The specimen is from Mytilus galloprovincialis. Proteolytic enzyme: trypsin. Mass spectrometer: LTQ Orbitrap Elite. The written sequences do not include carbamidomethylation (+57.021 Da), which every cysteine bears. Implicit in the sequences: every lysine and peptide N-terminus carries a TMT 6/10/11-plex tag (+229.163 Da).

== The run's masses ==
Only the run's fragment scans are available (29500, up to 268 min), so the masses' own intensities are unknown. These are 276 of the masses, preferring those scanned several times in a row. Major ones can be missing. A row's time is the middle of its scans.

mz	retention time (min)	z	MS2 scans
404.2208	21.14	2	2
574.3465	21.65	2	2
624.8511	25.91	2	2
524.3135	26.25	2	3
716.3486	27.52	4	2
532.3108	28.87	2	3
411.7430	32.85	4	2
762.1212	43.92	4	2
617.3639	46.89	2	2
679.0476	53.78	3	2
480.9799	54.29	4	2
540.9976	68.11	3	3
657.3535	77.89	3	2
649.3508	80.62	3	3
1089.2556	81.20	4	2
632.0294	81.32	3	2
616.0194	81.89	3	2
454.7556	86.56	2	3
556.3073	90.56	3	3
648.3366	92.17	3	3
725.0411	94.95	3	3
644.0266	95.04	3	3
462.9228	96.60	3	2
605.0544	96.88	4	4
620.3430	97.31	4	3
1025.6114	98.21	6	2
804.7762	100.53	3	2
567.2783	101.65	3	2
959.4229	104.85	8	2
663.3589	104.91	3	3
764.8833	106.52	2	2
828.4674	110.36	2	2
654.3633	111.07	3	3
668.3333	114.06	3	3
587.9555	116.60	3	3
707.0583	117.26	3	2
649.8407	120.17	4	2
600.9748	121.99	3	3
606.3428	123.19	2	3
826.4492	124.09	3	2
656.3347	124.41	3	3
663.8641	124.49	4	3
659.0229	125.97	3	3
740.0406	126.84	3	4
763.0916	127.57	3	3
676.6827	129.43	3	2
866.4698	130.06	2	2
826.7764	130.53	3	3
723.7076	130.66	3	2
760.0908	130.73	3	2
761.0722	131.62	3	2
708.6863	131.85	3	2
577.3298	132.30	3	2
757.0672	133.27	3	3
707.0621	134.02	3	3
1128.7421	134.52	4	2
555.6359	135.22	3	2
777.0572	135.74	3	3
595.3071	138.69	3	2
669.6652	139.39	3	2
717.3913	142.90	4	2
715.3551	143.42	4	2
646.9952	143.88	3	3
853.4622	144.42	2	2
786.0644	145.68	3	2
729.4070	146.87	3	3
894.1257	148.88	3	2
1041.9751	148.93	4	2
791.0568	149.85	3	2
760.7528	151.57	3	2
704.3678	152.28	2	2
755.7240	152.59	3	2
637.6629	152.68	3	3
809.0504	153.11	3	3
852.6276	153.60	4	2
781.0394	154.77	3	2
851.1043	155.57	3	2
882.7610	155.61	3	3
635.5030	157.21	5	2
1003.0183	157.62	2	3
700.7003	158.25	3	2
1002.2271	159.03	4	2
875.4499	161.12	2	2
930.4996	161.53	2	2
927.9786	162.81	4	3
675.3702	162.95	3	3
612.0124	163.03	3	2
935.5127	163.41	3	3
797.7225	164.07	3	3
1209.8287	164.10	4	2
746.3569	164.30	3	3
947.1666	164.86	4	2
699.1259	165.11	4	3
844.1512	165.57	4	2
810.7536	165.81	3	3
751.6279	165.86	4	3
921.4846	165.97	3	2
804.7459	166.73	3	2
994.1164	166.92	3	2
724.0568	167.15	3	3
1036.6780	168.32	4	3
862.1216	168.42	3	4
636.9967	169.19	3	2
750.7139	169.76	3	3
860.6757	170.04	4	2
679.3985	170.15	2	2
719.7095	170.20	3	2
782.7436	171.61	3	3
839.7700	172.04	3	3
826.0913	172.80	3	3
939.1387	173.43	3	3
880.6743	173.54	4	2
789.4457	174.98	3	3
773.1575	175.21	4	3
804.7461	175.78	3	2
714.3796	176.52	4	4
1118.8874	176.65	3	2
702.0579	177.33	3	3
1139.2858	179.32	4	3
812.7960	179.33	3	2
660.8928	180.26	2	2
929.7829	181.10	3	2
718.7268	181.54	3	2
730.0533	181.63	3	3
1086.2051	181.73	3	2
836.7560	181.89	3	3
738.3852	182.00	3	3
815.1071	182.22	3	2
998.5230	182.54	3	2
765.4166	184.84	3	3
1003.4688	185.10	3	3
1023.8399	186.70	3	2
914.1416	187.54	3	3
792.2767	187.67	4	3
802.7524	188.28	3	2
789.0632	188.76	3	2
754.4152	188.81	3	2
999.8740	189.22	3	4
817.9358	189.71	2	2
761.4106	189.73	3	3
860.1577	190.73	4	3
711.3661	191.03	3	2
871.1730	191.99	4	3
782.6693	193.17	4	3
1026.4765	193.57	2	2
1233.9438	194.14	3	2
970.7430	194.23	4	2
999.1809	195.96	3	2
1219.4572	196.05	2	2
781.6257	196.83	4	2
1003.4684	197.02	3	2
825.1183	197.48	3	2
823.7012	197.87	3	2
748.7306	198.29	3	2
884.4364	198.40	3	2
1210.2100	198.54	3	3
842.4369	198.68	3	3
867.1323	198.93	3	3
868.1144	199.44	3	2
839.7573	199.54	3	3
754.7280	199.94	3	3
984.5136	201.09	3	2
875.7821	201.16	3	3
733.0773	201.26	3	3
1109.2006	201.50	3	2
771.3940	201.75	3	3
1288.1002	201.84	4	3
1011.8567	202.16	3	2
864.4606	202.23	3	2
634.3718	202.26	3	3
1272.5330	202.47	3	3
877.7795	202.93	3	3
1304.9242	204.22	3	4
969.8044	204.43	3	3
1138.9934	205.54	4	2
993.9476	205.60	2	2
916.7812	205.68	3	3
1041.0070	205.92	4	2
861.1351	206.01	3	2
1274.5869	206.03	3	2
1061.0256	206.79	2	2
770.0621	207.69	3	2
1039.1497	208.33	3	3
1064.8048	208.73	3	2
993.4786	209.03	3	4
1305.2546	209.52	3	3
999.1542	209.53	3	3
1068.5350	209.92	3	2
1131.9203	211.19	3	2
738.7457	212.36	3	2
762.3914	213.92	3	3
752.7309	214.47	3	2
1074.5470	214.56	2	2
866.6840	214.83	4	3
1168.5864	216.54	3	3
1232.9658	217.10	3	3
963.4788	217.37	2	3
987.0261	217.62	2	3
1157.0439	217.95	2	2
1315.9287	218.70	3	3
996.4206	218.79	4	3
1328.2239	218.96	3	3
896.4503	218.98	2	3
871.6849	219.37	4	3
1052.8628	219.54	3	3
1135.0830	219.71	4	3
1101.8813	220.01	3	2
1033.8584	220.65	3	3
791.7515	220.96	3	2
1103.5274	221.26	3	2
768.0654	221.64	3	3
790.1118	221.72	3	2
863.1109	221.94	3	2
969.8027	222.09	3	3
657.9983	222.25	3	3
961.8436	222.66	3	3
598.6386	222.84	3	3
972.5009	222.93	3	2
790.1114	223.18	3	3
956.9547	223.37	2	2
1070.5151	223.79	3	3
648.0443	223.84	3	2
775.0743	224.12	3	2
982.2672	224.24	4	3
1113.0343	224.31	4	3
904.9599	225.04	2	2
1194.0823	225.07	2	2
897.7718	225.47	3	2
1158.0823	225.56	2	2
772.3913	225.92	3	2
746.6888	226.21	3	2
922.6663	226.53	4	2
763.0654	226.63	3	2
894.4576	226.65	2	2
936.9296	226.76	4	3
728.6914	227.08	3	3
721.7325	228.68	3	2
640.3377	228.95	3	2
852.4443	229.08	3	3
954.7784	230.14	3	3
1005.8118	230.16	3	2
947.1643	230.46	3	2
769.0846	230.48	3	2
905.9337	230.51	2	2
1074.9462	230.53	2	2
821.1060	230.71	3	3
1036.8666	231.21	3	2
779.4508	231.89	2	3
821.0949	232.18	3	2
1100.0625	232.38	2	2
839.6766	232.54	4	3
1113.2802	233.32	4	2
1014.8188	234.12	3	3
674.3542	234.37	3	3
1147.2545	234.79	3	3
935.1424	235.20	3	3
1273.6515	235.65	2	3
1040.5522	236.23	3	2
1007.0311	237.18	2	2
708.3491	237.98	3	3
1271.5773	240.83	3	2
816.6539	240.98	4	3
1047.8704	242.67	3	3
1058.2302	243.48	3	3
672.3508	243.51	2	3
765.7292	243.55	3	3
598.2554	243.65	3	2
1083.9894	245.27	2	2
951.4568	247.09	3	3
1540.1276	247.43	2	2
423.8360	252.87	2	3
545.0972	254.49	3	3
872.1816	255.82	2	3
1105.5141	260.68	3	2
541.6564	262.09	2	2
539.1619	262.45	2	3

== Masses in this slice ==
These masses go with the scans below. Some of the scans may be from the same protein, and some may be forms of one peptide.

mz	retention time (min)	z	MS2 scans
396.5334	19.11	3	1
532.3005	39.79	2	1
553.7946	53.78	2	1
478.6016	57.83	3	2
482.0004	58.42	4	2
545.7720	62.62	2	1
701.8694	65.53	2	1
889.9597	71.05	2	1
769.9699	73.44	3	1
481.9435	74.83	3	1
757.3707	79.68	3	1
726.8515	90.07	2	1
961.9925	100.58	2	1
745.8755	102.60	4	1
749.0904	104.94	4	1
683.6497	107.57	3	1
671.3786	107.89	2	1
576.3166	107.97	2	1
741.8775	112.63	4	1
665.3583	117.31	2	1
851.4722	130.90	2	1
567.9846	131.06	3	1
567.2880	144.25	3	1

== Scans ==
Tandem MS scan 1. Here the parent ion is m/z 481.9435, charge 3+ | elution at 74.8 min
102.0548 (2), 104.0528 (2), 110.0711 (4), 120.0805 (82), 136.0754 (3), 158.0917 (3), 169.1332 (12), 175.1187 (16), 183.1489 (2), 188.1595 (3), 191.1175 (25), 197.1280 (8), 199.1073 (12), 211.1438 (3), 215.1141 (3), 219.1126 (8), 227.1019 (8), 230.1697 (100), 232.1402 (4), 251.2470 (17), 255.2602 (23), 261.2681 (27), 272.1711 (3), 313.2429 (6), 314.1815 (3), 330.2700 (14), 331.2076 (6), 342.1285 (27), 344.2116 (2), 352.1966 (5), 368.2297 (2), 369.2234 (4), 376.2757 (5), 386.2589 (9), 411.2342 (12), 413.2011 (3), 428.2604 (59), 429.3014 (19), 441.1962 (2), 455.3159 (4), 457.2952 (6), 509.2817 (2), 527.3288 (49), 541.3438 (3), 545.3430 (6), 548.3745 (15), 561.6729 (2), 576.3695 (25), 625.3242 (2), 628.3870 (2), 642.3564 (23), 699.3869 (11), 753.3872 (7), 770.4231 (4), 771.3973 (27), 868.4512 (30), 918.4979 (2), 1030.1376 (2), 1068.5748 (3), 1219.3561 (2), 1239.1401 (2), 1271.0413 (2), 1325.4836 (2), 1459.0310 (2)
Best hit: not identified

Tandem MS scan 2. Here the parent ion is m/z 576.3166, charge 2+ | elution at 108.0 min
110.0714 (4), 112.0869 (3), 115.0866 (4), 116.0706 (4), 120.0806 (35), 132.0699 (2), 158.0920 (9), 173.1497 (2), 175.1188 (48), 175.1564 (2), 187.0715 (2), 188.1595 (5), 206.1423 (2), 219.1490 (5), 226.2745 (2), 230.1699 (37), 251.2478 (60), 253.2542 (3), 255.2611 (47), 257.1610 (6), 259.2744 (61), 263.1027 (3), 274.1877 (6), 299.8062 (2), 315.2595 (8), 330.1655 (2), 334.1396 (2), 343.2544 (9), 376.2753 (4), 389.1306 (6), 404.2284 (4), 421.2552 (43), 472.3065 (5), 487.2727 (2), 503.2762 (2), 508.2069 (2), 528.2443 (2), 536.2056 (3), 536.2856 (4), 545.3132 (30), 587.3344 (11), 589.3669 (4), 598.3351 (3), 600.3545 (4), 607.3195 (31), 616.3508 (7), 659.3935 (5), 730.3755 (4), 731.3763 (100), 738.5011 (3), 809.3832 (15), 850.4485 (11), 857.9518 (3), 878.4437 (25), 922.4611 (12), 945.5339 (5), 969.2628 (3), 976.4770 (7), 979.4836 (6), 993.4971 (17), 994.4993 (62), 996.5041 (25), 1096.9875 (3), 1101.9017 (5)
Best hit: LSDADFVR
ID confidence: 99%
Also possible: -
Protein: Dynein heavy chain, axonemal (MGAL_10B002920, A0A8B6BVQ6)
Fragment matches:
m/z 175.1188: y1
m/z 274.1877: y2
m/z 421.2552: y3
m/z 536.2856: y4
m/z 607.3195: y5
m/z 809.3832: y7
m/z 343.2544: b1
m/z 545.3132: b3
m/z 616.3508: b4
m/z 731.3763: b5
m/z 878.4437: b6
m/z 158.0920: y1-17
m/z 257.1610: y2-17
m/z 404.2284: y3-17
m/z 598.3351: b4-18
m/z 315.2595: a1
m/z 850.4485: a6
m/z 187.0715: DA internal
m/z 263.1027: DF internal
m/z 334.1396: ADF internal
m/z 389.1306: SDAD internal
m/z 112.0869: immonium R-17
m/z 120.0806: immonium F
m/z 230.1699: tag ion

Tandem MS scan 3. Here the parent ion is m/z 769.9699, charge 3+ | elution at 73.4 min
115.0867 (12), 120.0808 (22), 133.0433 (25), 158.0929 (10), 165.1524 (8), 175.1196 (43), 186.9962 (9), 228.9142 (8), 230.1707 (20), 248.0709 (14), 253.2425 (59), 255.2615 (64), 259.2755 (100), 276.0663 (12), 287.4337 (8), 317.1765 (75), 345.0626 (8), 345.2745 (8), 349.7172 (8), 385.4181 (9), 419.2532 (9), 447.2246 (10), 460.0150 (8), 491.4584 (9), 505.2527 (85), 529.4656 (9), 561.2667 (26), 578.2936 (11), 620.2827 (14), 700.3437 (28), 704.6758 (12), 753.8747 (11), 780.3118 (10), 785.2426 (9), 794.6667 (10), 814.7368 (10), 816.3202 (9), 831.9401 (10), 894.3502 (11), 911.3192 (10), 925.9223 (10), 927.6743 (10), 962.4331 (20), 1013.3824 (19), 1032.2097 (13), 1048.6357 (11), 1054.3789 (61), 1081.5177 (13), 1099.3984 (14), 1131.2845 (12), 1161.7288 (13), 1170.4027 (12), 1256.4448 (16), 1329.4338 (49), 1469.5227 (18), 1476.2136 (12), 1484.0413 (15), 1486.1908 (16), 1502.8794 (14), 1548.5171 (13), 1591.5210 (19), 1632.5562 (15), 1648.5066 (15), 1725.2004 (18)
Best hit: GCNRFDCDCNCDGSWR
ID confidence: 99%
Also possible: -
Protein: Uncharacterized protein (MGAL_10B054671, A0A8B6E647)
Fragment matches:
m/z 175.1196: y1
m/z 505.2527: y4
m/z 620.2827: y5
m/z 780.3118: y6
m/z 894.3502: y7
m/z 1054.3789: y8
m/z 1329.4338: y10
m/z 1591.5210: y12
m/z 447.2246: b2
m/z 561.2667: b3
m/z 158.0929: y1-17
m/z 700.3437: b4-17
m/z 962.4331: b6-17
m/z 120.0808: immonium F
m/z 133.0433: immonium C(cam)
m/z 230.1707: tag ion

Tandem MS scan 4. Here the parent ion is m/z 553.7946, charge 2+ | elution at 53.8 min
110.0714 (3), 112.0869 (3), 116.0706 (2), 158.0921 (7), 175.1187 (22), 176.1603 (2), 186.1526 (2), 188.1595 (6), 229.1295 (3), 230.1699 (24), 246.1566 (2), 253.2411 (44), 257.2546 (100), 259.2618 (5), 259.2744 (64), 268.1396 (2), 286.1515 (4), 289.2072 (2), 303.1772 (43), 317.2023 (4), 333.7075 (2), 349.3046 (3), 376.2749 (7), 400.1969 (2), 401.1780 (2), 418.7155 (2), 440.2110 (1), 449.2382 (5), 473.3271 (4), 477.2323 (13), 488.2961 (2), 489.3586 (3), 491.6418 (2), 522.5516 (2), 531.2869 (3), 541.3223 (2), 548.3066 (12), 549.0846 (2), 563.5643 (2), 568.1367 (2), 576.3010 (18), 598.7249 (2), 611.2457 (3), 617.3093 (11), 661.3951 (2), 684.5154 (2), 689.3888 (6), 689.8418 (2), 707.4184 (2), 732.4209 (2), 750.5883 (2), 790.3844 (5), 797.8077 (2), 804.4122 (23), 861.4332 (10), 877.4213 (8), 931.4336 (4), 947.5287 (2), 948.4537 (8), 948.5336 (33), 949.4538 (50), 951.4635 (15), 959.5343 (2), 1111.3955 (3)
Best hit: SCVIDGAR
ID confidence: 99%
Also possible: -
Protein: Uncharacterized protein (MGAL_10B054671, A0A8B6E647)
Fragment matches:
m/z 175.1187: y1
m/z 246.1566: y2
m/z 303.1772: y3
m/z 531.2869: y5
m/z 790.3844: y7
m/z 317.2023: b1
m/z 477.2323: b2
m/z 576.3010: b3
m/z 689.3888: b4
m/z 804.4122: b5
m/z 861.4332: b6
m/z 158.0921: y1-17
m/z 229.1295: y2-17
m/z 286.1515: y3-17
m/z 400.1969: y4-18
m/z 401.1780: y4-17
m/z 289.2072: a1
m/z 449.2382: a2
m/z 548.3066: a3
m/z 112.0869: immonium R-17
m/z 230.1699: tag ion

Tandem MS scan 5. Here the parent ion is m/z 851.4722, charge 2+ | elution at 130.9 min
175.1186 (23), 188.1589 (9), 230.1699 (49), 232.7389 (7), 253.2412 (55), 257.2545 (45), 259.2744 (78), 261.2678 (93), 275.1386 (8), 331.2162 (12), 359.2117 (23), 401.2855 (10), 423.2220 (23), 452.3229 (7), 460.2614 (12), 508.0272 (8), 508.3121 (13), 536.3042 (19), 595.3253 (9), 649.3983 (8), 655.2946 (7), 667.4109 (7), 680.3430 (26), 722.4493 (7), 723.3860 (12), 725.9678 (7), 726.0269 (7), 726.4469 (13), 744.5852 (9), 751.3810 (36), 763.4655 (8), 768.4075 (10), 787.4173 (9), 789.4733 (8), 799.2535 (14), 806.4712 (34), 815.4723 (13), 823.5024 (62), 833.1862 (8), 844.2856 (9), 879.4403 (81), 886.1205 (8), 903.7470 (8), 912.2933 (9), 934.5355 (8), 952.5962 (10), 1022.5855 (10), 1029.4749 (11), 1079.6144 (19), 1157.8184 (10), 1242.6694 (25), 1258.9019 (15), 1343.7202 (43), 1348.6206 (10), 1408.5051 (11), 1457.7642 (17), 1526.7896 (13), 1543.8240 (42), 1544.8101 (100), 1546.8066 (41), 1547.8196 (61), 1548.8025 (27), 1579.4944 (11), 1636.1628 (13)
Best hit: ETYGAQPPVELLR
ID confidence: 99%
Also possible: -
Protein: Dynein heavy chain, axonemal (MGAL_10B002920, A0A8B6BVQ6)
Fragment matches:
m/z 175.1186: y1
m/z 401.2855: y3
m/z 726.4469: y6
m/z 823.5024: y7
m/z 1022.5855: y9
m/z 1079.6144: y10
m/z 1242.6694: y11
m/z 1343.7202: y12
m/z 359.2117: b1
m/z 460.2614: b2
m/z 680.3430: b4
m/z 751.3810: b5
m/z 879.4403: b6
m/z 806.4712: y7-17
m/z 934.5355: y8-17
m/z 331.2162: a1
m/z 595.3253: a3
m/z 723.3860: a5
m/z 423.2220: PPVE internal
m/z 536.3042: PPVEL internal
m/z 230.1699: tag ion

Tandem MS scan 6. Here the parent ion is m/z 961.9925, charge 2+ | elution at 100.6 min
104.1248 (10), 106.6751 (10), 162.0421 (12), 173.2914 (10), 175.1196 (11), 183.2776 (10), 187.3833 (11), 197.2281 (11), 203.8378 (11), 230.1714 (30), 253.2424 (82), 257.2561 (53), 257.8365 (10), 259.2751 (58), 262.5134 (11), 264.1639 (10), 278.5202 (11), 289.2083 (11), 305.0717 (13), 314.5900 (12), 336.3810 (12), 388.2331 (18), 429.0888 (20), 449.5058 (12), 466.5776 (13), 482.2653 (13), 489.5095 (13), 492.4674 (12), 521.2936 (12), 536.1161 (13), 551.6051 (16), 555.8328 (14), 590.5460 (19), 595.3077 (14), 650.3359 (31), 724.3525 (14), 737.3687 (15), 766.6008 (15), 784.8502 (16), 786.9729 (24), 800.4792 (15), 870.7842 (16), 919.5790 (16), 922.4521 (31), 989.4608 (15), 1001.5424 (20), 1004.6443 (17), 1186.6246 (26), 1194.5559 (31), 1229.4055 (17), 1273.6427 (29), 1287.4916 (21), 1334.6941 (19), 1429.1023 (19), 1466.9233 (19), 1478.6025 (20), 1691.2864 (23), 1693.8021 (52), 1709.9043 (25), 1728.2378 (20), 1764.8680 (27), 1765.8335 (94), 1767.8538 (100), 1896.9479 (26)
Best hit: SGFESGQGSGAVIENVR
ID confidence: 90%
Also possible: -
Protein: Uncharacterized protein (MGAL_10B054671, A0A8B6E647)
Fragment matches:
m/z 175.1196: y1
m/z 388.2331: y3
m/z 1001.5424: y10
m/z 1186.6246: y12
m/z 1273.6427: y13
m/z 521.2936: b3
m/z 650.3359: b4
m/z 737.3687: b5
m/z 922.4521: b7
m/z 1194.5559: b11
m/z 289.2083: a1
m/z 230.1714: tag ion

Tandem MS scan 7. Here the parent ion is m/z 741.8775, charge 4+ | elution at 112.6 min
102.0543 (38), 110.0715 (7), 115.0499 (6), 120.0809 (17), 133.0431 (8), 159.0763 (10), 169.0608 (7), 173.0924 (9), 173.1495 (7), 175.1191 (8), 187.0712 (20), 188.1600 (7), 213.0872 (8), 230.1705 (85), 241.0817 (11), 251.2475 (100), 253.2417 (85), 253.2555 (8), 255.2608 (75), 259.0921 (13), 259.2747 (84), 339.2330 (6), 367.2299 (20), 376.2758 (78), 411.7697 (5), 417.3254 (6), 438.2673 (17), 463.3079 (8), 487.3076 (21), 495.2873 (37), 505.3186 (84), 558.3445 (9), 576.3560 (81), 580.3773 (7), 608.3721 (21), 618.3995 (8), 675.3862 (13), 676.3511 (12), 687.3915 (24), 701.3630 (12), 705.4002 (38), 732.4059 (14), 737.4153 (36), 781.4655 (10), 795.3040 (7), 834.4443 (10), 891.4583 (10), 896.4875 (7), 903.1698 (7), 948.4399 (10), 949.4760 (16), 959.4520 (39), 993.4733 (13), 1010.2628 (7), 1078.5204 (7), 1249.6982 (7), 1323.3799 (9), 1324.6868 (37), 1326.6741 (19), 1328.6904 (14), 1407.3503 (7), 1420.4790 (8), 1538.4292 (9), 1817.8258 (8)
Best hit: HAGIEMAKEEFGEEGGEEAEK
ID confidence: 99%
Also possible: -
Protein: Uncharacterized protein (MGAL_10B083169, A0A8B6CU91)
Fragment matches:
m/z 376.2758: y1
m/z 505.3186: y2
m/z 576.3560: y3
m/z 705.4002: y4
m/z 834.4443: y5
m/z 891.4583: y6
m/z 367.2299: b1
m/z 438.2673: b2
m/z 495.2873: b3
m/z 608.3721: b4
m/z 737.4153: b5
m/z 487.3076: y2-18
m/z 558.3445: y3-18
m/z 687.3915: y4-18
m/z 339.2330: a1
m/z 580.3773: a4
m/z 102.0543: immonium E
m/z 110.0715: immonium H
m/z 120.0809: immonium F
m/z 230.1705: tag ion

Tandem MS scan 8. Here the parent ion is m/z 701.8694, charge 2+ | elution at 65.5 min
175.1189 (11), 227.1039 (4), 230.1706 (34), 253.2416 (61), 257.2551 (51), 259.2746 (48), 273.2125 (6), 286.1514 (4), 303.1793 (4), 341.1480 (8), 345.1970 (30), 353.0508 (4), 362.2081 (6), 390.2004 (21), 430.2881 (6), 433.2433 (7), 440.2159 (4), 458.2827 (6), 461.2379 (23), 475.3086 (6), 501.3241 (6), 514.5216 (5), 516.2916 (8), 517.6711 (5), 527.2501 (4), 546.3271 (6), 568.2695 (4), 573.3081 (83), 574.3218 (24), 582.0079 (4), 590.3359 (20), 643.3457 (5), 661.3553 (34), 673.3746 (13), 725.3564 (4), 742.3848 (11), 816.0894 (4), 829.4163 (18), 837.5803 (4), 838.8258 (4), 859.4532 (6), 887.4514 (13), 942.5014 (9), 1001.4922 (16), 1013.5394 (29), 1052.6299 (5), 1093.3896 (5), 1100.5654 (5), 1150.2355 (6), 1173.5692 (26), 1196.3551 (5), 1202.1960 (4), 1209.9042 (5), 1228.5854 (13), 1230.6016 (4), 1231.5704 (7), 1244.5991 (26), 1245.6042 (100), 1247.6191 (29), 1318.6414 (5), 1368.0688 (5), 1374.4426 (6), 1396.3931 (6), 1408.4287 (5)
Best hit: CAISPENVQR
ID confidence: 99%
Also possible: -
Protein: U-box domain-containing protein (MGAL_10B000890, A0A8B6HT28)
Fragment matches:
m/z 175.1189: y1
m/z 303.1793: y2
m/z 516.2916: y4
m/z 742.3848: y6
m/z 829.4163: y7
m/z 942.5014: y8
m/z 1013.5394: y9
m/z 390.2004: b1
m/z 461.2379: b2
m/z 574.3218: b3
m/z 661.3553: b4
m/z 887.4514: b6
m/z 1001.4922: b7
m/z 1100.5654: b8
m/z 286.1514: y2-17
m/z 725.3564: y6-17
m/z 643.3457: b4-18
m/z 362.2081: a1
m/z 433.2433: a2
m/z 546.3271: a3
m/z 859.4532: a6
m/z 341.1480: PEN internal
m/z 440.2159: PENV internal
m/z 568.2695: PENVQ internal
m/z 230.1706: tag ion

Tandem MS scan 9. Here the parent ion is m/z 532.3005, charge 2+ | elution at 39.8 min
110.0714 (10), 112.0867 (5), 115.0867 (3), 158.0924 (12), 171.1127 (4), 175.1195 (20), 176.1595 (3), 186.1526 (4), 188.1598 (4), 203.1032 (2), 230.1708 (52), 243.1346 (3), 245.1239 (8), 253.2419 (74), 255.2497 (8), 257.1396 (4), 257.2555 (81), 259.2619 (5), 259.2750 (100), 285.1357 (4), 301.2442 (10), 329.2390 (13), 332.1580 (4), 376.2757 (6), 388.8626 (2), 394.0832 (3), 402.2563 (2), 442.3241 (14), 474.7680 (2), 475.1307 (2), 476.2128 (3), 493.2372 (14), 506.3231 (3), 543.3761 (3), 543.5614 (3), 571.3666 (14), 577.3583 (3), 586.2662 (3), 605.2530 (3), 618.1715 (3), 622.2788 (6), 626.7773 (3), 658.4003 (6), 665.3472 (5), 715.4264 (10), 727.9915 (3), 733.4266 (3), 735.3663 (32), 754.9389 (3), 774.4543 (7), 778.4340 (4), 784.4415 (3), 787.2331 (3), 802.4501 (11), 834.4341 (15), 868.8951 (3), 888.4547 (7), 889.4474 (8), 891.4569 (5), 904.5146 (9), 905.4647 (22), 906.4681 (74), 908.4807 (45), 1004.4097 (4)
Best hit: VIESGSSR
ID confidence: 99%
Also possible: -
Protein: Uncharacterized protein (MGAL_10B054671, A0A8B6E647)
Fragment matches:
m/z 175.1195: y1
m/z 493.2372: y5
m/z 622.2788: y6
m/z 735.3663: y7
m/z 329.2390: b1
m/z 442.3241: b2
m/z 571.3666: b3
m/z 658.4003: b4
m/z 715.4264: b5
m/z 802.4501: b6
m/z 158.0924: y1-17
m/z 245.1239: y2-17
m/z 332.1580: y3-17
m/z 476.2128: y5-17
m/z 605.2530: y6-17
m/z 784.4415: b6-18
m/z 301.2442: a1
m/z 543.3761: a3
m/z 774.4543: a6
m/z 112.0867: immonium R-17
m/z 230.1708: tag ion

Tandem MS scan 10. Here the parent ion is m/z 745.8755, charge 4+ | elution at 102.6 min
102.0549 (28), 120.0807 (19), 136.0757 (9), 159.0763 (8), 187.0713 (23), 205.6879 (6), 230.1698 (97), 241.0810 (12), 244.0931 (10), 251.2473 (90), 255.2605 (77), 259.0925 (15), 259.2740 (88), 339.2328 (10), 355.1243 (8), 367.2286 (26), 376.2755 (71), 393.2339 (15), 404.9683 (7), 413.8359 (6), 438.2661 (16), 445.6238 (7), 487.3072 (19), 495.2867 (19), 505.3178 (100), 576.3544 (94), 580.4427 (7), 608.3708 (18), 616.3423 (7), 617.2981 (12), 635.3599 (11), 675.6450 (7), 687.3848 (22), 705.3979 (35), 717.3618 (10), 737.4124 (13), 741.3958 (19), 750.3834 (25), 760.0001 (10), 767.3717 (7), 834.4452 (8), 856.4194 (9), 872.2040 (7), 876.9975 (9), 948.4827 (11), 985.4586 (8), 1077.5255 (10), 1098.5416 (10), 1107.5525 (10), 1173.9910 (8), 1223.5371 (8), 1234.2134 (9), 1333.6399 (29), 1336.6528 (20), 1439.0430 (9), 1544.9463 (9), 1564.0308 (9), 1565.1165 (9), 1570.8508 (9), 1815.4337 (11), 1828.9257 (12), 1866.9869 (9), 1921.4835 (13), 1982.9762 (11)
Compared with scan 7, the neutral mass is about 15.99 Da heavier. Recurring here: that scan's b3, b4, b5, y1, y2, y3, y4 and y5.
Best hit: HAGIEM[Oxidation]AKEEFGEEGGEEAEK
ID confidence: 99%
Also possible: -
Protein: Uncharacterized protein (MGAL_10B083169, A0A8B6CU91)
Fragment matches:
m/z 376.2755: y1
m/z 505.3178: y2
m/z 576.3544: y3
m/z 705.3979: y4
m/z 834.4452: y5
m/z 948.4827: y7
m/z 1077.5255: y8
m/z 367.2286: b1
m/z 438.2661: b2
m/z 495.2867: b3
m/z 608.3708: b4
m/z 737.4124: b5
m/z 487.3072: y2-18
m/z 687.3848: y4-18
m/z 339.2328: a1
m/z 244.0931: EGG internal
m/z 102.0549: immonium E
m/z 120.0807: immonium F
m/z 230.1698: tag ion

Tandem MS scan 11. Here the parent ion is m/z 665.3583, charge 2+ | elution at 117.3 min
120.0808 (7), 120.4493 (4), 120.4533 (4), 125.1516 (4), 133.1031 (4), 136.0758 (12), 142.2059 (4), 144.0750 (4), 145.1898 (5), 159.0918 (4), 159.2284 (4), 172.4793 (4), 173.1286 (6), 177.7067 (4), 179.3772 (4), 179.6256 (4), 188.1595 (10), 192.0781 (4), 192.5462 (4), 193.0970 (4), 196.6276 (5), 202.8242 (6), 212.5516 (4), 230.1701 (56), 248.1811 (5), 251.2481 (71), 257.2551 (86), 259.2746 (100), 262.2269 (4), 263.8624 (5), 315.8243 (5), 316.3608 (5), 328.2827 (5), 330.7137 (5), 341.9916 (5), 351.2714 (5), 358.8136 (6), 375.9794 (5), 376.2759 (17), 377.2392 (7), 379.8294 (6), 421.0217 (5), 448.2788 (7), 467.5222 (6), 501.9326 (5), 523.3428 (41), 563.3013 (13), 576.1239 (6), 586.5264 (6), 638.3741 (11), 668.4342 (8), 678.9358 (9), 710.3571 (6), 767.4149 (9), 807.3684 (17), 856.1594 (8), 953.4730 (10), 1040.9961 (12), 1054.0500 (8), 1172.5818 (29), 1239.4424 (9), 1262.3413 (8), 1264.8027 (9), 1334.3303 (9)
Best hit: FADEN[Deamidated]FK
ID confidence: 99%
Also possible: -
Protein: Peptidyl-prolyl cis-trans isomerase (MGAL_10B022338, A0A8B6C6Z2)
Fragment matches:
m/z 376.2759: y1
m/z 523.3428: y2
m/z 638.3741: y3
m/z 767.4149: y4
m/z 953.4730: y6
m/z 377.2392: b1
m/z 448.2788: b2
m/z 563.3013: b3
m/z 807.3684: b5
m/z 120.0808: immonium F
m/z 230.1701: tag ion

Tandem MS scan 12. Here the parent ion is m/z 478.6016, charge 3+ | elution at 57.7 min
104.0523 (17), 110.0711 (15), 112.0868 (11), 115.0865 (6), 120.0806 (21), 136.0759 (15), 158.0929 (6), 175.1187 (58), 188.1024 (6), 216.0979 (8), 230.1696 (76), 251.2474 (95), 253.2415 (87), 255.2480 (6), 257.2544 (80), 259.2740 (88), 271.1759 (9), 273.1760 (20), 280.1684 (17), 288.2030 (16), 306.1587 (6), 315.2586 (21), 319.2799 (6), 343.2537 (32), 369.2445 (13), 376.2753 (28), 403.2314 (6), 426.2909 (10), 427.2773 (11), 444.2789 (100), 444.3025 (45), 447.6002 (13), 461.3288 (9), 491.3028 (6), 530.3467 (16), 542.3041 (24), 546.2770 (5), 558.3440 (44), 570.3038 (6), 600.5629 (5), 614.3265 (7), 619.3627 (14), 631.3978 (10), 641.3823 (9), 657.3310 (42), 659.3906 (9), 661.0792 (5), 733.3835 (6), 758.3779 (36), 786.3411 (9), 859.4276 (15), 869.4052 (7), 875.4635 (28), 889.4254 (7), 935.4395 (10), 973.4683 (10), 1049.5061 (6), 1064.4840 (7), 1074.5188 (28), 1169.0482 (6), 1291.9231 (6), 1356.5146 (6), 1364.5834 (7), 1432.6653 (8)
Best hit: LTNTTDDRLR
ID confidence: 99%
Also possible: -
Protein: U-box domain-containing protein (MGAL_10B000890, A0A8B6HT28)
Fragment matches:
m/z 175.1187: y1
m/z 288.2030: y2
m/z 280.1684: y4^2
m/z 546.2770: y9^2
m/z 343.2537: b1
m/z 444.3025: b2
m/z 558.3440: b3
m/z 659.3906: b4
m/z 875.4635: b6
m/z 158.0929: y1-17
m/z 271.1759: y2-17
m/z 427.2773: y3-17
m/z 542.3041: y4-17
m/z 657.3310: y5-17
m/z 758.3779: y6-17
m/z 859.4276: y7-17
m/z 1074.5188: y9-17
m/z 426.2909: b2-18
m/z 641.3823: b4-18
m/z 973.4683: b7-17
m/z 315.2586: a1
m/z 530.3467: a3
m/z 631.3978: a4
m/z 112.0868: immonium R-17
m/z 230.1696: tag ion

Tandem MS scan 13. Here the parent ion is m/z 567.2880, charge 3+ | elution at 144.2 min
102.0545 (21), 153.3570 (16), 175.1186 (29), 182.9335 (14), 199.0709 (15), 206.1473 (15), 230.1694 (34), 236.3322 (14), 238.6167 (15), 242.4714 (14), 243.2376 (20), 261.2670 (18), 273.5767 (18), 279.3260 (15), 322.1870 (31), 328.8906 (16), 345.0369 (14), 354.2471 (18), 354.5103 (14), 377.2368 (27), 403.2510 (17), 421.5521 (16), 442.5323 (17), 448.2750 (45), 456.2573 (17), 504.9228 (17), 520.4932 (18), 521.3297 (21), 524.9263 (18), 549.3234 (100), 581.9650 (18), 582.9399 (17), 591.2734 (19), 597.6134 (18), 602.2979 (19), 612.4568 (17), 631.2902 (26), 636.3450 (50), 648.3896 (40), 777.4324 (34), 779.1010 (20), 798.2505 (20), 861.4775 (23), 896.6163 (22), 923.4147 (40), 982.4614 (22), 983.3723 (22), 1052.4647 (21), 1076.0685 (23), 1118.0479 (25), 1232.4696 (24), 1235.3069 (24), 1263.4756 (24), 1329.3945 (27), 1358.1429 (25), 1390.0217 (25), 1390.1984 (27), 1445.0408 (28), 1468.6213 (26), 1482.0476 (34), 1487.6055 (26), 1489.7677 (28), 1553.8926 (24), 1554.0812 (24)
Best hit: FATVEGDDNSIFR
ID confidence: 99%
Also possible: -
Protein: U-box domain-containing protein (MGAL_10B000890, A0A8B6HT28)
Fragment matches:
m/z 175.1186: y1
m/z 322.1870: y2
m/z 636.3450: y5
m/z 923.4147: y8
m/z 1052.4647: y9
m/z 377.2368: b1
m/z 448.2750: b2
m/z 549.3234: b3
m/z 648.3896: b4
m/z 777.4324: b5
m/z 521.3297: a3
m/z 102.0545: immonium E
m/z 230.1694: tag ion

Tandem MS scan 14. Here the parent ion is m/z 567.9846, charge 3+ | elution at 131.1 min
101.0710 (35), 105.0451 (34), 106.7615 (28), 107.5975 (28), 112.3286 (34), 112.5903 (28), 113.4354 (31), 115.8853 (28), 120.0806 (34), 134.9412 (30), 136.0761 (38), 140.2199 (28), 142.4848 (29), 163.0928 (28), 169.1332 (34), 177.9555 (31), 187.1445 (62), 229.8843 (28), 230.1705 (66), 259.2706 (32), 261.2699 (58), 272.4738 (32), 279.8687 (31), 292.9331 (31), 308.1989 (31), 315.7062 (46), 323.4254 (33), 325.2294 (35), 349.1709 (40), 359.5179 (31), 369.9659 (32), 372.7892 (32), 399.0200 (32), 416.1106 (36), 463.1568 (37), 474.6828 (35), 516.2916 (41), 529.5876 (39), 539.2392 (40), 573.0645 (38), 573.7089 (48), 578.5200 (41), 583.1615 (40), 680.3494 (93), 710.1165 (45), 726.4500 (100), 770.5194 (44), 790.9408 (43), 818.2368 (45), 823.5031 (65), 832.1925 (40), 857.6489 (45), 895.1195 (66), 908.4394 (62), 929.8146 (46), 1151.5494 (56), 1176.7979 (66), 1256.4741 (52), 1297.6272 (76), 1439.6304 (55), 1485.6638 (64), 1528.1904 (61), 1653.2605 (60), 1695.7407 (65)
The same neutral mass as scan 5, at another charge and at about the same time. Recurring here: scan 5's b4, y6 and y7.
Best hit: ETYGAQPPVELLR
ID confidence: 90%
Also possible: -
Protein: Dynein heavy chain, axonemal (MGAL_10B002920, A0A8B6BVQ6)
Fragment matches:
m/z 726.4500: y6
m/z 823.5031: y7
m/z 680.3494: b4
m/z 101.0710: immonium Q
m/z 136.0761: immonium Y
m/z 230.1705: tag ion

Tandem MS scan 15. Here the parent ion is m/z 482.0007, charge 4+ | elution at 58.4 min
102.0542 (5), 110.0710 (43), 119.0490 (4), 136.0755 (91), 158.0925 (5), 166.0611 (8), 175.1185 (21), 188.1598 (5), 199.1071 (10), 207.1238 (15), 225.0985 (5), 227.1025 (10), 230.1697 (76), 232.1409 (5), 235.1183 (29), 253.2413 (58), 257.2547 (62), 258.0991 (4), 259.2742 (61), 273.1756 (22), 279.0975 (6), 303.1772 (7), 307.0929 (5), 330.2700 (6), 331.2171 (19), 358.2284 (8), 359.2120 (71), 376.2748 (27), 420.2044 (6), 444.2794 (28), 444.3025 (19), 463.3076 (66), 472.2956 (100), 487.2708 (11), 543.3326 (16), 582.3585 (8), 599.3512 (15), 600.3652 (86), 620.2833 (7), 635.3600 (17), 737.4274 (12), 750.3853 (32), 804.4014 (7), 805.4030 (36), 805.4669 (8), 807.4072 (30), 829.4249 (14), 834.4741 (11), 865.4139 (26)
Best hit: ELYDDPEPHHSK
ID confidence: 99%
Also possible: -
Protein: Dynein heavy chain, axonemal (MGAL_10B002920, A0A8B6BVQ6)
Fragment matches:
m/z 376.2748: y1
m/z 463.3076: y2
m/z 600.3652: y3
m/z 737.4274: y4
m/z 834.4741: y5
m/z 359.2120: b1
m/z 472.2956: b2
m/z 635.3600: b3
m/z 750.3853: b4
m/z 865.4139: b5
m/z 582.3585: y3-18
m/z 331.2171: a1
m/z 444.3025: a2
m/z 199.1071: PE-28 internal
m/z 207.1238: PH-28 internal
m/z 225.0985: HS internal
m/z 227.1025: PE internal
m/z 235.1183: PH internal
m/z 279.0975: YD internal
m/z 102.0542: immonium E
m/z 110.0710: immonium H
m/z 136.0755: immonium Y
m/z 230.1697: tag ion

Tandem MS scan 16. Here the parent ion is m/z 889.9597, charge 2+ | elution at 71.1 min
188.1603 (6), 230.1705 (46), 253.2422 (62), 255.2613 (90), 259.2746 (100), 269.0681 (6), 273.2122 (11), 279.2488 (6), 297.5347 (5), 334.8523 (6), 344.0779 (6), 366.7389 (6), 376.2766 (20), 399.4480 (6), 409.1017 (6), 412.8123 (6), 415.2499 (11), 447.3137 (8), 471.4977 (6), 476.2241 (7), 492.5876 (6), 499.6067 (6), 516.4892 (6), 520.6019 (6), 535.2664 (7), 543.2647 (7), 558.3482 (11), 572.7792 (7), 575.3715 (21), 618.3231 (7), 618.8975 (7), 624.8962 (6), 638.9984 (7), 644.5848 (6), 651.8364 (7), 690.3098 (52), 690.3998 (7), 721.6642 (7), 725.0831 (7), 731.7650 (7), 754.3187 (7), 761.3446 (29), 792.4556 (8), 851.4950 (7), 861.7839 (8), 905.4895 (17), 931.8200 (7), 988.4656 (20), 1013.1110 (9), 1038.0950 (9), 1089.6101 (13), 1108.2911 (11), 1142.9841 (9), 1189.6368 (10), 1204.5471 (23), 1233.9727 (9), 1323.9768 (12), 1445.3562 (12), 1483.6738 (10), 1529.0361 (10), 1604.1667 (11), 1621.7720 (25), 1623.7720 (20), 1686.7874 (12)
Best hit: ANCDAINTDQAK
ID confidence: 99%
Also possible: -
Protein: Uncharacterized protein (MGAL_10B041002, A0A8B6F2W4)
Fragment matches:
m/z 376.2766: y1
m/z 447.3137: y2
m/z 575.3715: y3
m/z 690.3998: y4
m/z 905.4895: y6
m/z 1089.6101: y8
m/z 415.2499: b2
m/z 690.3098: b4
m/z 761.3446: b5
m/z 988.4656: b7
m/z 1204.5471: b9
m/z 558.3482: y3-17
m/z 273.2122: a1
m/z 230.1705: tag ion

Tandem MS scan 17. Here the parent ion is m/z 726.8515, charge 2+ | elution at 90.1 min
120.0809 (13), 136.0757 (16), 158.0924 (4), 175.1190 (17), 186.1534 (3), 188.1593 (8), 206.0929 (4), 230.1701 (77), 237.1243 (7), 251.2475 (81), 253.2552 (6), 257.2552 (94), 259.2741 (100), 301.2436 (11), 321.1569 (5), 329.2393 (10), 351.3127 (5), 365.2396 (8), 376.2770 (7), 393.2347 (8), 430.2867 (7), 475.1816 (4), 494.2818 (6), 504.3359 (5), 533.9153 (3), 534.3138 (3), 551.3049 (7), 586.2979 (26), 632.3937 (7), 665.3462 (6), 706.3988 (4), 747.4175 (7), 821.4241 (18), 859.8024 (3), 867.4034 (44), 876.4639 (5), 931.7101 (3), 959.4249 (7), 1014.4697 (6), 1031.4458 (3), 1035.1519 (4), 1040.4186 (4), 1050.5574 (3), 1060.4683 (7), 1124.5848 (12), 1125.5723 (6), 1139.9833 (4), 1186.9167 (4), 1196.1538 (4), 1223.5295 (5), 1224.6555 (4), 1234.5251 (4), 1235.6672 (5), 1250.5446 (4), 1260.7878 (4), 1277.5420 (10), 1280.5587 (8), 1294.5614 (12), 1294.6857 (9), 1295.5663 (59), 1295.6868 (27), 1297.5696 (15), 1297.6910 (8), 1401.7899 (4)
Best hit: YTGNSDFTYR
ID confidence: 99%
Also possible: -
Protein: Uncharacterized protein (MGAL_10B054671, A0A8B6E647)
Fragment matches:
m/z 175.1190: y1
m/z 586.2979: y4
m/z 959.4249: y8
m/z 1060.4683: y9
m/z 393.2347: b1
m/z 494.2818: b2
m/z 551.3049: b3
m/z 665.3462: b4
m/z 867.4034: b6
m/z 1014.4697: b7
m/z 158.0924: y1-17
m/z 321.1569: y2-17
m/z 365.2396: a1
m/z 120.0809: immonium F
m/z 136.0757: immonium Y
m/z 230.1701: tag ion

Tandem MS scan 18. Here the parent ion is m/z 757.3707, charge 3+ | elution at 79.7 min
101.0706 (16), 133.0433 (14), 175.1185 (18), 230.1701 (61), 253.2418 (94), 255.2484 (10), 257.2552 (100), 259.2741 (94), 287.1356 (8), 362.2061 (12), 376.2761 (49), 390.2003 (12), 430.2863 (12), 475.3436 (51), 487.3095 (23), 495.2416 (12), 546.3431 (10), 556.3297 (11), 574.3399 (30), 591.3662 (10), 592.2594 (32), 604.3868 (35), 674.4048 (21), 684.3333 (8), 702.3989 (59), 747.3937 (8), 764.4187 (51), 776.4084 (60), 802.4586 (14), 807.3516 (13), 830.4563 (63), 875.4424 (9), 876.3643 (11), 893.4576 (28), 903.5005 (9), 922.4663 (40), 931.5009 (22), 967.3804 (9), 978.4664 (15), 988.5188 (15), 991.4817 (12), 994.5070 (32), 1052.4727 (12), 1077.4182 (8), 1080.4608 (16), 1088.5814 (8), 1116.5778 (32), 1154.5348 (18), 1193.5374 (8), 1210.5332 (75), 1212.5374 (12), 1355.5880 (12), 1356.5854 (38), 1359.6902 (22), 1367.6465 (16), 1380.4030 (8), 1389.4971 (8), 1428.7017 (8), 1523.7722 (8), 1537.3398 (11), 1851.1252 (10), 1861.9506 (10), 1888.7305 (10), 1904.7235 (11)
Best hit: LSGSQQTGQCTECEVK
ID confidence: 90%
Also possible: -
Protein: Uncharacterized protein (MGAL_10B054671, A0A8B6E647)
Fragment matches:
m/z 376.2761: y1
m/z 475.3436: y2
m/z 604.3868: y3
m/z 764.4187: y4
m/z 893.4576: y5
m/z 994.5070: y6
m/z 1154.5348: y7
m/z 430.2863: b2
m/z 487.3095: b3
m/z 574.3399: b4
m/z 702.3989: b5
m/z 830.4563: b6
m/z 931.5009: b7
m/z 988.5188: b8
m/z 1116.5778: b9
m/z 747.3937: y4-17
m/z 875.4424: y5-18
m/z 556.3297: b4-18
m/z 546.3431: a4
m/z 674.4048: a5
m/z 802.4586: a6
m/z 287.1356: QTG internal
m/z 101.0706: immonium Q
m/z 133.0433: immonium C(cam)
m/z 230.1701: tag ion

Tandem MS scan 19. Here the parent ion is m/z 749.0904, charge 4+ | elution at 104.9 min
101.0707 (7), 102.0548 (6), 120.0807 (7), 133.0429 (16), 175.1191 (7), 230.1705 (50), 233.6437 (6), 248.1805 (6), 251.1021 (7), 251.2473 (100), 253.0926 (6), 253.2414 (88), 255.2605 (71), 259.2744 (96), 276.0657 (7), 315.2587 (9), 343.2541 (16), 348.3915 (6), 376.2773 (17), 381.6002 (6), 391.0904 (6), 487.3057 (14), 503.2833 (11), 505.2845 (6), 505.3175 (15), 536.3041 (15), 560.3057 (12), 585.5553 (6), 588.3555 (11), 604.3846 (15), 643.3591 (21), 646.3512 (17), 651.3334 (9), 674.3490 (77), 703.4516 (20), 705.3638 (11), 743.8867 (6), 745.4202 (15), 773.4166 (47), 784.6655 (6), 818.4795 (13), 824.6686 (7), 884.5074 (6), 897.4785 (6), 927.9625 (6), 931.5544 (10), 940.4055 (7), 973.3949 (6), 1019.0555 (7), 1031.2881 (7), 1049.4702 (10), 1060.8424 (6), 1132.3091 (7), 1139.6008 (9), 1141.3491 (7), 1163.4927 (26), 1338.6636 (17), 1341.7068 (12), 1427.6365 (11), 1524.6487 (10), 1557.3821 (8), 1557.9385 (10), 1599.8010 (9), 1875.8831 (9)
Best hit: ICGNVCDDMDGTEKECDCK
ID confidence: 99%
Also possible: -
Protein: Uncharacterized protein (MGAL_10B083169, A0A8B6CU91)
Fragment matches:
m/z 376.2773: y1
m/z 536.3041: y2
m/z 651.3334: y3
m/z 940.4055: y5
m/z 343.2541: b1
m/z 503.2833: b2
m/z 560.3057: b3
m/z 674.3490: b4
m/z 773.4166: b5
m/z 1163.4927: b8
m/z 315.2587: a1
m/z 646.3512: a4
m/z 745.4202: a5
m/z 391.0904: CDD internal
m/z 588.3555: TEK internal
m/z 102.0548: immonium E
m/z 133.0429: immonium C(cam)
m/z 230.1705: tag ion

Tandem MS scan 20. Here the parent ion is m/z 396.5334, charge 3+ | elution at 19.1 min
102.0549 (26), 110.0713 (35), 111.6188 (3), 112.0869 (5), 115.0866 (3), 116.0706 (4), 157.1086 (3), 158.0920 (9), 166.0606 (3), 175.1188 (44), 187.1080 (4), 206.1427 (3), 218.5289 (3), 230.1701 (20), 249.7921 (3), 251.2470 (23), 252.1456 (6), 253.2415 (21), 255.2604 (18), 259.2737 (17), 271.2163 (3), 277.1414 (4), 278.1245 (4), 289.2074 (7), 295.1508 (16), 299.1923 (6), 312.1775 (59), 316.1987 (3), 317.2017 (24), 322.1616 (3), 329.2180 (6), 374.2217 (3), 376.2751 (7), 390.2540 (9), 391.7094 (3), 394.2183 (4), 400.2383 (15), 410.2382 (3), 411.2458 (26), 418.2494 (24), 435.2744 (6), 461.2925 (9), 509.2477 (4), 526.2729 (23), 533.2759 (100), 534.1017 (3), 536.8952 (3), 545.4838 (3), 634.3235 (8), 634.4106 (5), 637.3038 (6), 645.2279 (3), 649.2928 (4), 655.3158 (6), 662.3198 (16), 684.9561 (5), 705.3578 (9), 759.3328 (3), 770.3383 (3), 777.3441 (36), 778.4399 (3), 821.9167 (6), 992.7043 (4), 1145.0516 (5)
Best hit: STDEDVHR
ID confidence: 99%
Also possible: -
Protein: U-box domain-containing protein (MGAL_10B000890, A0A8B6HT28)
Fragment matches:
m/z 175.1188: y1
m/z 312.1775: y2
m/z 411.2458: y3
m/z 526.2729: y4
m/z 655.3158: y5
m/z 770.3383: y6
m/z 317.2017: b1
m/z 418.2494: b2
m/z 533.2759: b3
m/z 662.3198: b4
m/z 777.3441: b5
m/z 157.1086: y1-18
m/z 158.0920: y1-17
m/z 295.1508: y2-17
m/z 394.2183: y3-17
m/z 509.2477: y4-17
m/z 637.3038: y5-18
m/z 400.2383: b2-18
m/z 759.3328: b5-18
m/z 289.2074: a1
m/z 390.2540: a2
m/z 634.3235: a4
m/z 102.0549: immonium E
m/z 110.0713: immonium H
m/z 112.0869: immonium R-17
m/z 230.1701: tag ion

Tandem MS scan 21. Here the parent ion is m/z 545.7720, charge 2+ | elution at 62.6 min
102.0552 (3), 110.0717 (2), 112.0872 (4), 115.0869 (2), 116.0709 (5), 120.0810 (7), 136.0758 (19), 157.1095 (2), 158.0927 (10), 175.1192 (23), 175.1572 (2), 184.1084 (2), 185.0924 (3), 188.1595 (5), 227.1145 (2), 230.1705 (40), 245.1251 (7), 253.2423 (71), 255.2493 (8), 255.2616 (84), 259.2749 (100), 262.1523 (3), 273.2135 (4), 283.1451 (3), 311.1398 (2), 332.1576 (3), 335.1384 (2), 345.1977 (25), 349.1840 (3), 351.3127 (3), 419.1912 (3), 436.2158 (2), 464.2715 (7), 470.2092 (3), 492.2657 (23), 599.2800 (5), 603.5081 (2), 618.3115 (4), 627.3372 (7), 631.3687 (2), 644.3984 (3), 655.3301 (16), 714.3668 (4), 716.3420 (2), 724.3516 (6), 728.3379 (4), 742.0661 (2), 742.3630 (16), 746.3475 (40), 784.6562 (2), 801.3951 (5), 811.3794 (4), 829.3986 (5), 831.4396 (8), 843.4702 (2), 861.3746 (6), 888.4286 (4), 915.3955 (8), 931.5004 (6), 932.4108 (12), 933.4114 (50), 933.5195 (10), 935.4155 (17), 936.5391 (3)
Best hit: DFYSSSR
ID confidence: 99%
Also possible: -
Protein: Uncharacterized protein (MGAL_10B054671, A0A8B6E647)
Fragment matches:
m/z 175.1192: y1
m/z 262.1523: y2
m/z 349.1840: y3
m/z 436.2158: y4
m/z 599.2800: y5
m/z 746.3475: y6
m/z 345.1977: b1
m/z 492.2657: b2
m/z 655.3301: b3
m/z 742.3630: b4
m/z 829.3986: b5
m/z 157.1095: y1-18
m/z 158.0927: y1-17
m/z 245.1251: y2-17
m/z 332.1576: y3-17
m/z 419.1912: y4-17
m/z 728.3379: y6-18
m/z 724.3516: b4-18
m/z 811.3794: b5-18
m/z 464.2715: a2
m/z 627.3372: a3
m/z 714.3668: a4
m/z 801.3951: a5
m/z 112.0872: immonium R-17
m/z 120.0810: immonium F
m/z 136.0758: immonium Y
m/z 230.1705: tag ion

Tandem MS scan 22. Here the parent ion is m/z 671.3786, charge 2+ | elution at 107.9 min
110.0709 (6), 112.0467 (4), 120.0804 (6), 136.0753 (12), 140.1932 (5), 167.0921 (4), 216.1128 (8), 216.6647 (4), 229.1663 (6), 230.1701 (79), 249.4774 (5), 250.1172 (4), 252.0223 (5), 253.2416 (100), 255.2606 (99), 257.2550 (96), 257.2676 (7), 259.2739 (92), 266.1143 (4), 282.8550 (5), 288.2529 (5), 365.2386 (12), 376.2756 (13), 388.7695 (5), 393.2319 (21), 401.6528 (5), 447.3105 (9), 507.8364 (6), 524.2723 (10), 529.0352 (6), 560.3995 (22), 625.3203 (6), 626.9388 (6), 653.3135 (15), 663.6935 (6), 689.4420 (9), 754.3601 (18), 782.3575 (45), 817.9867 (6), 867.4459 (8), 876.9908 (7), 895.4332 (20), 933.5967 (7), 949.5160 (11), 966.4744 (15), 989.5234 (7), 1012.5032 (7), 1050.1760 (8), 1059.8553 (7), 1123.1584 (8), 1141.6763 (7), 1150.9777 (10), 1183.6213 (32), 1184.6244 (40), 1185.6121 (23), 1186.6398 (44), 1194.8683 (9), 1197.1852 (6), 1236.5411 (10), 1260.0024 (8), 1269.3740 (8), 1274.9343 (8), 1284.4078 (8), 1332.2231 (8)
Best hit: YMEEIAK
ID confidence: 99%
Also possible: -
Protein: U-box domain-containing protein (MGAL_10B000890, A0A8B6HT28)
Fragment matches:
m/z 376.2756: y1
m/z 447.3105: y2
m/z 560.3995: y3
m/z 689.4420: y4
m/z 949.5160: y6
m/z 393.2319: b1
m/z 524.2723: b2
m/z 653.3135: b3
m/z 782.3575: b4
m/z 895.4332: b5
m/z 966.4744: b6
m/z 365.2386: a1
m/z 625.3203: a3
m/z 754.3601: a4
m/z 867.4459: a5
m/z 136.0753: immonium Y
m/z 230.1701: tag ion

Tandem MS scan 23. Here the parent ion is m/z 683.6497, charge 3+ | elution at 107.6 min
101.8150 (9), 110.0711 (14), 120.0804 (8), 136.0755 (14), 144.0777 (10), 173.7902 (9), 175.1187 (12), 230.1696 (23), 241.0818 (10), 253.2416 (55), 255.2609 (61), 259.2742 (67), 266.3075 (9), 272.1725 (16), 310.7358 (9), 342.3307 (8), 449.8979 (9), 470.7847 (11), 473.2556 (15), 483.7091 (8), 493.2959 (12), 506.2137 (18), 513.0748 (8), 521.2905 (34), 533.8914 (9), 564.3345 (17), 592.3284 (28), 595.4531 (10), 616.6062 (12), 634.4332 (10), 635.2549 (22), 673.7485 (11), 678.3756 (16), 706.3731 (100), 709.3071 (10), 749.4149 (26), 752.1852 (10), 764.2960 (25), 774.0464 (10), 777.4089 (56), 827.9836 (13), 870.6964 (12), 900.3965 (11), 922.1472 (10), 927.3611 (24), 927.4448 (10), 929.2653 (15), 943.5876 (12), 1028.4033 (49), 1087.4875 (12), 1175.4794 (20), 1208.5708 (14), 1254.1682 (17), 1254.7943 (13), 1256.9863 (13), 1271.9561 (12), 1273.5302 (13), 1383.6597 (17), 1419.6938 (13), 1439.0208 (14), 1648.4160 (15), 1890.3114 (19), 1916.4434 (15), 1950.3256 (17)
Best hit: YQANAPFTYEEGCNR
ID confidence: 99%
Also possible: -
Protein: Uncharacterized protein (MGAL_10B054671, A0A8B6E647)
Fragment matches:
m/z 175.1187: y1
m/z 506.2137: y4
m/z 635.2549: y5
m/z 764.2960: y6
m/z 927.3611: y7
m/z 1028.4033: y8
m/z 1175.4794: y9
m/z 521.2905: b2
m/z 592.3284: b3
m/z 706.3731: b4
m/z 777.4089: b5
m/z 493.2959: a2
m/z 564.3345: a3
m/z 678.3756: a4
m/z 749.4149: a5
m/z 120.0804: immonium F
m/z 136.0755: immonium Y
m/z 230.1696: tag ion

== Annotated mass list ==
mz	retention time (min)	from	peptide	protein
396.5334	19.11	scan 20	STDEDVHR	U-box domain-containing protein (A0A8B6HT28)
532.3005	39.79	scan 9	VIESGSSR	Uncharacterized protein (A0A8B6E647)
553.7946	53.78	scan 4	SCVIDGAR	Uncharacterized protein (A0A8B6E647)
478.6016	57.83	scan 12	LTNTTDDRLR	U-box domain-containing protein (A0A8B6HT28)
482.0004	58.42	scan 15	ELYDDPEPHHSK	Dynein heavy chain, axonemal (A0A8B6BVQ6)
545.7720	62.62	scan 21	DFYSSSR	Uncharacterized protein (A0A8B6E647)
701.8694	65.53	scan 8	CAISPENVQR	U-box domain-containing protein (A0A8B6HT28)
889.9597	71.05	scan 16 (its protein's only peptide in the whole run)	ANCDAINTDQAK	Uncharacterized protein (A0A8B6F2W4) (rests on one peptide)
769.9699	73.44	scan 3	GCNRFDCDCNCDGSWR	Uncharacterized protein (A0A8B6E647)
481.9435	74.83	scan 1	unassigned	-
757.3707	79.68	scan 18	LSGSQQTGQCTECEVK	Uncharacterized protein (A0A8B6E647)
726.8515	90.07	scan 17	YTGNSDFTYR	Uncharacterized protein (A0A8B6E647)
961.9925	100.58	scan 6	SGFESGQGSGAVIENVR	Uncharacterized protein (A0A8B6E647)
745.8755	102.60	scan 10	HAGIEM[Oxidation]AKEEFGEEGGEEAEK	Uncharacterized protein (A0A8B6CU91)
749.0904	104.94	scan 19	ICGNVCDDMDGTEKECDCK	Uncharacterized protein (A0A8B6CU91)
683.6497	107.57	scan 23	YQANAPFTYEEGCNR	Uncharacterized protein (A0A8B6E647)
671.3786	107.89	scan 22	YMEEIAK	U-box domain-containing protein (A0A8B6HT28)
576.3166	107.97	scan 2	LSDADFVR	Dynein heavy chain, axonemal (A0A8B6BVQ6)
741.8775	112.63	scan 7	HAGIEMAKEEFGEEGGEEAEK	Uncharacterized protein (A0A8B6CU91)
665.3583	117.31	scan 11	FADEN[Deamidated]FK	Peptidyl-prolyl cis-trans isomerase (A0A8B6C6Z2)
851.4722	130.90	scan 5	ETYGAQPPVELLR	Dynein heavy chain, axonemal (A0A8B6BVQ6)
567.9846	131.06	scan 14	ETYGAQPPVELLR	Dynein heavy chain, axonemal (A0A8B6BVQ6)
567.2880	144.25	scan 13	FATVEGDDNSIFR	U-box domain-containing protein (A0A8B6HT28)

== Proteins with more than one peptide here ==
- Scans 2, 5, 14 and 15: 3 peptides of Dynein heavy chain, axonemal (MGAL_10B002920, A0A8B6BVQ6). These scans cover residues 2043-2055, 3006-3013 and 3267-3278 of its 3340 residues.
- Scans 3, 4, 6, 9, 17, 18, 21 and 23: 8 peptides of Uncharacterized protein (MGAL_10B054671, A0A8B6E647). These scans cover residues 83-89, 101-117, 187-204, 1364-1378, 1505-1520, 1926-1933 and 2142-2157 of its 2322 residues.
- Scans 7, 10 and 19: 2 peptides of Uncharacterized protein (MGAL_10B083169, A0A8B6CU91). These scans cover residues 76-96 and 171-189 of its 242 residues.
- Scans 8, 12, 13, 20 and 22: 5 peptides of U-box domain-containing protein (MGAL_10B000890, A0A8B6HT28). These scans cover residues 148-167, 763-772, 951-960 and 995-1002 of its 1065 residues.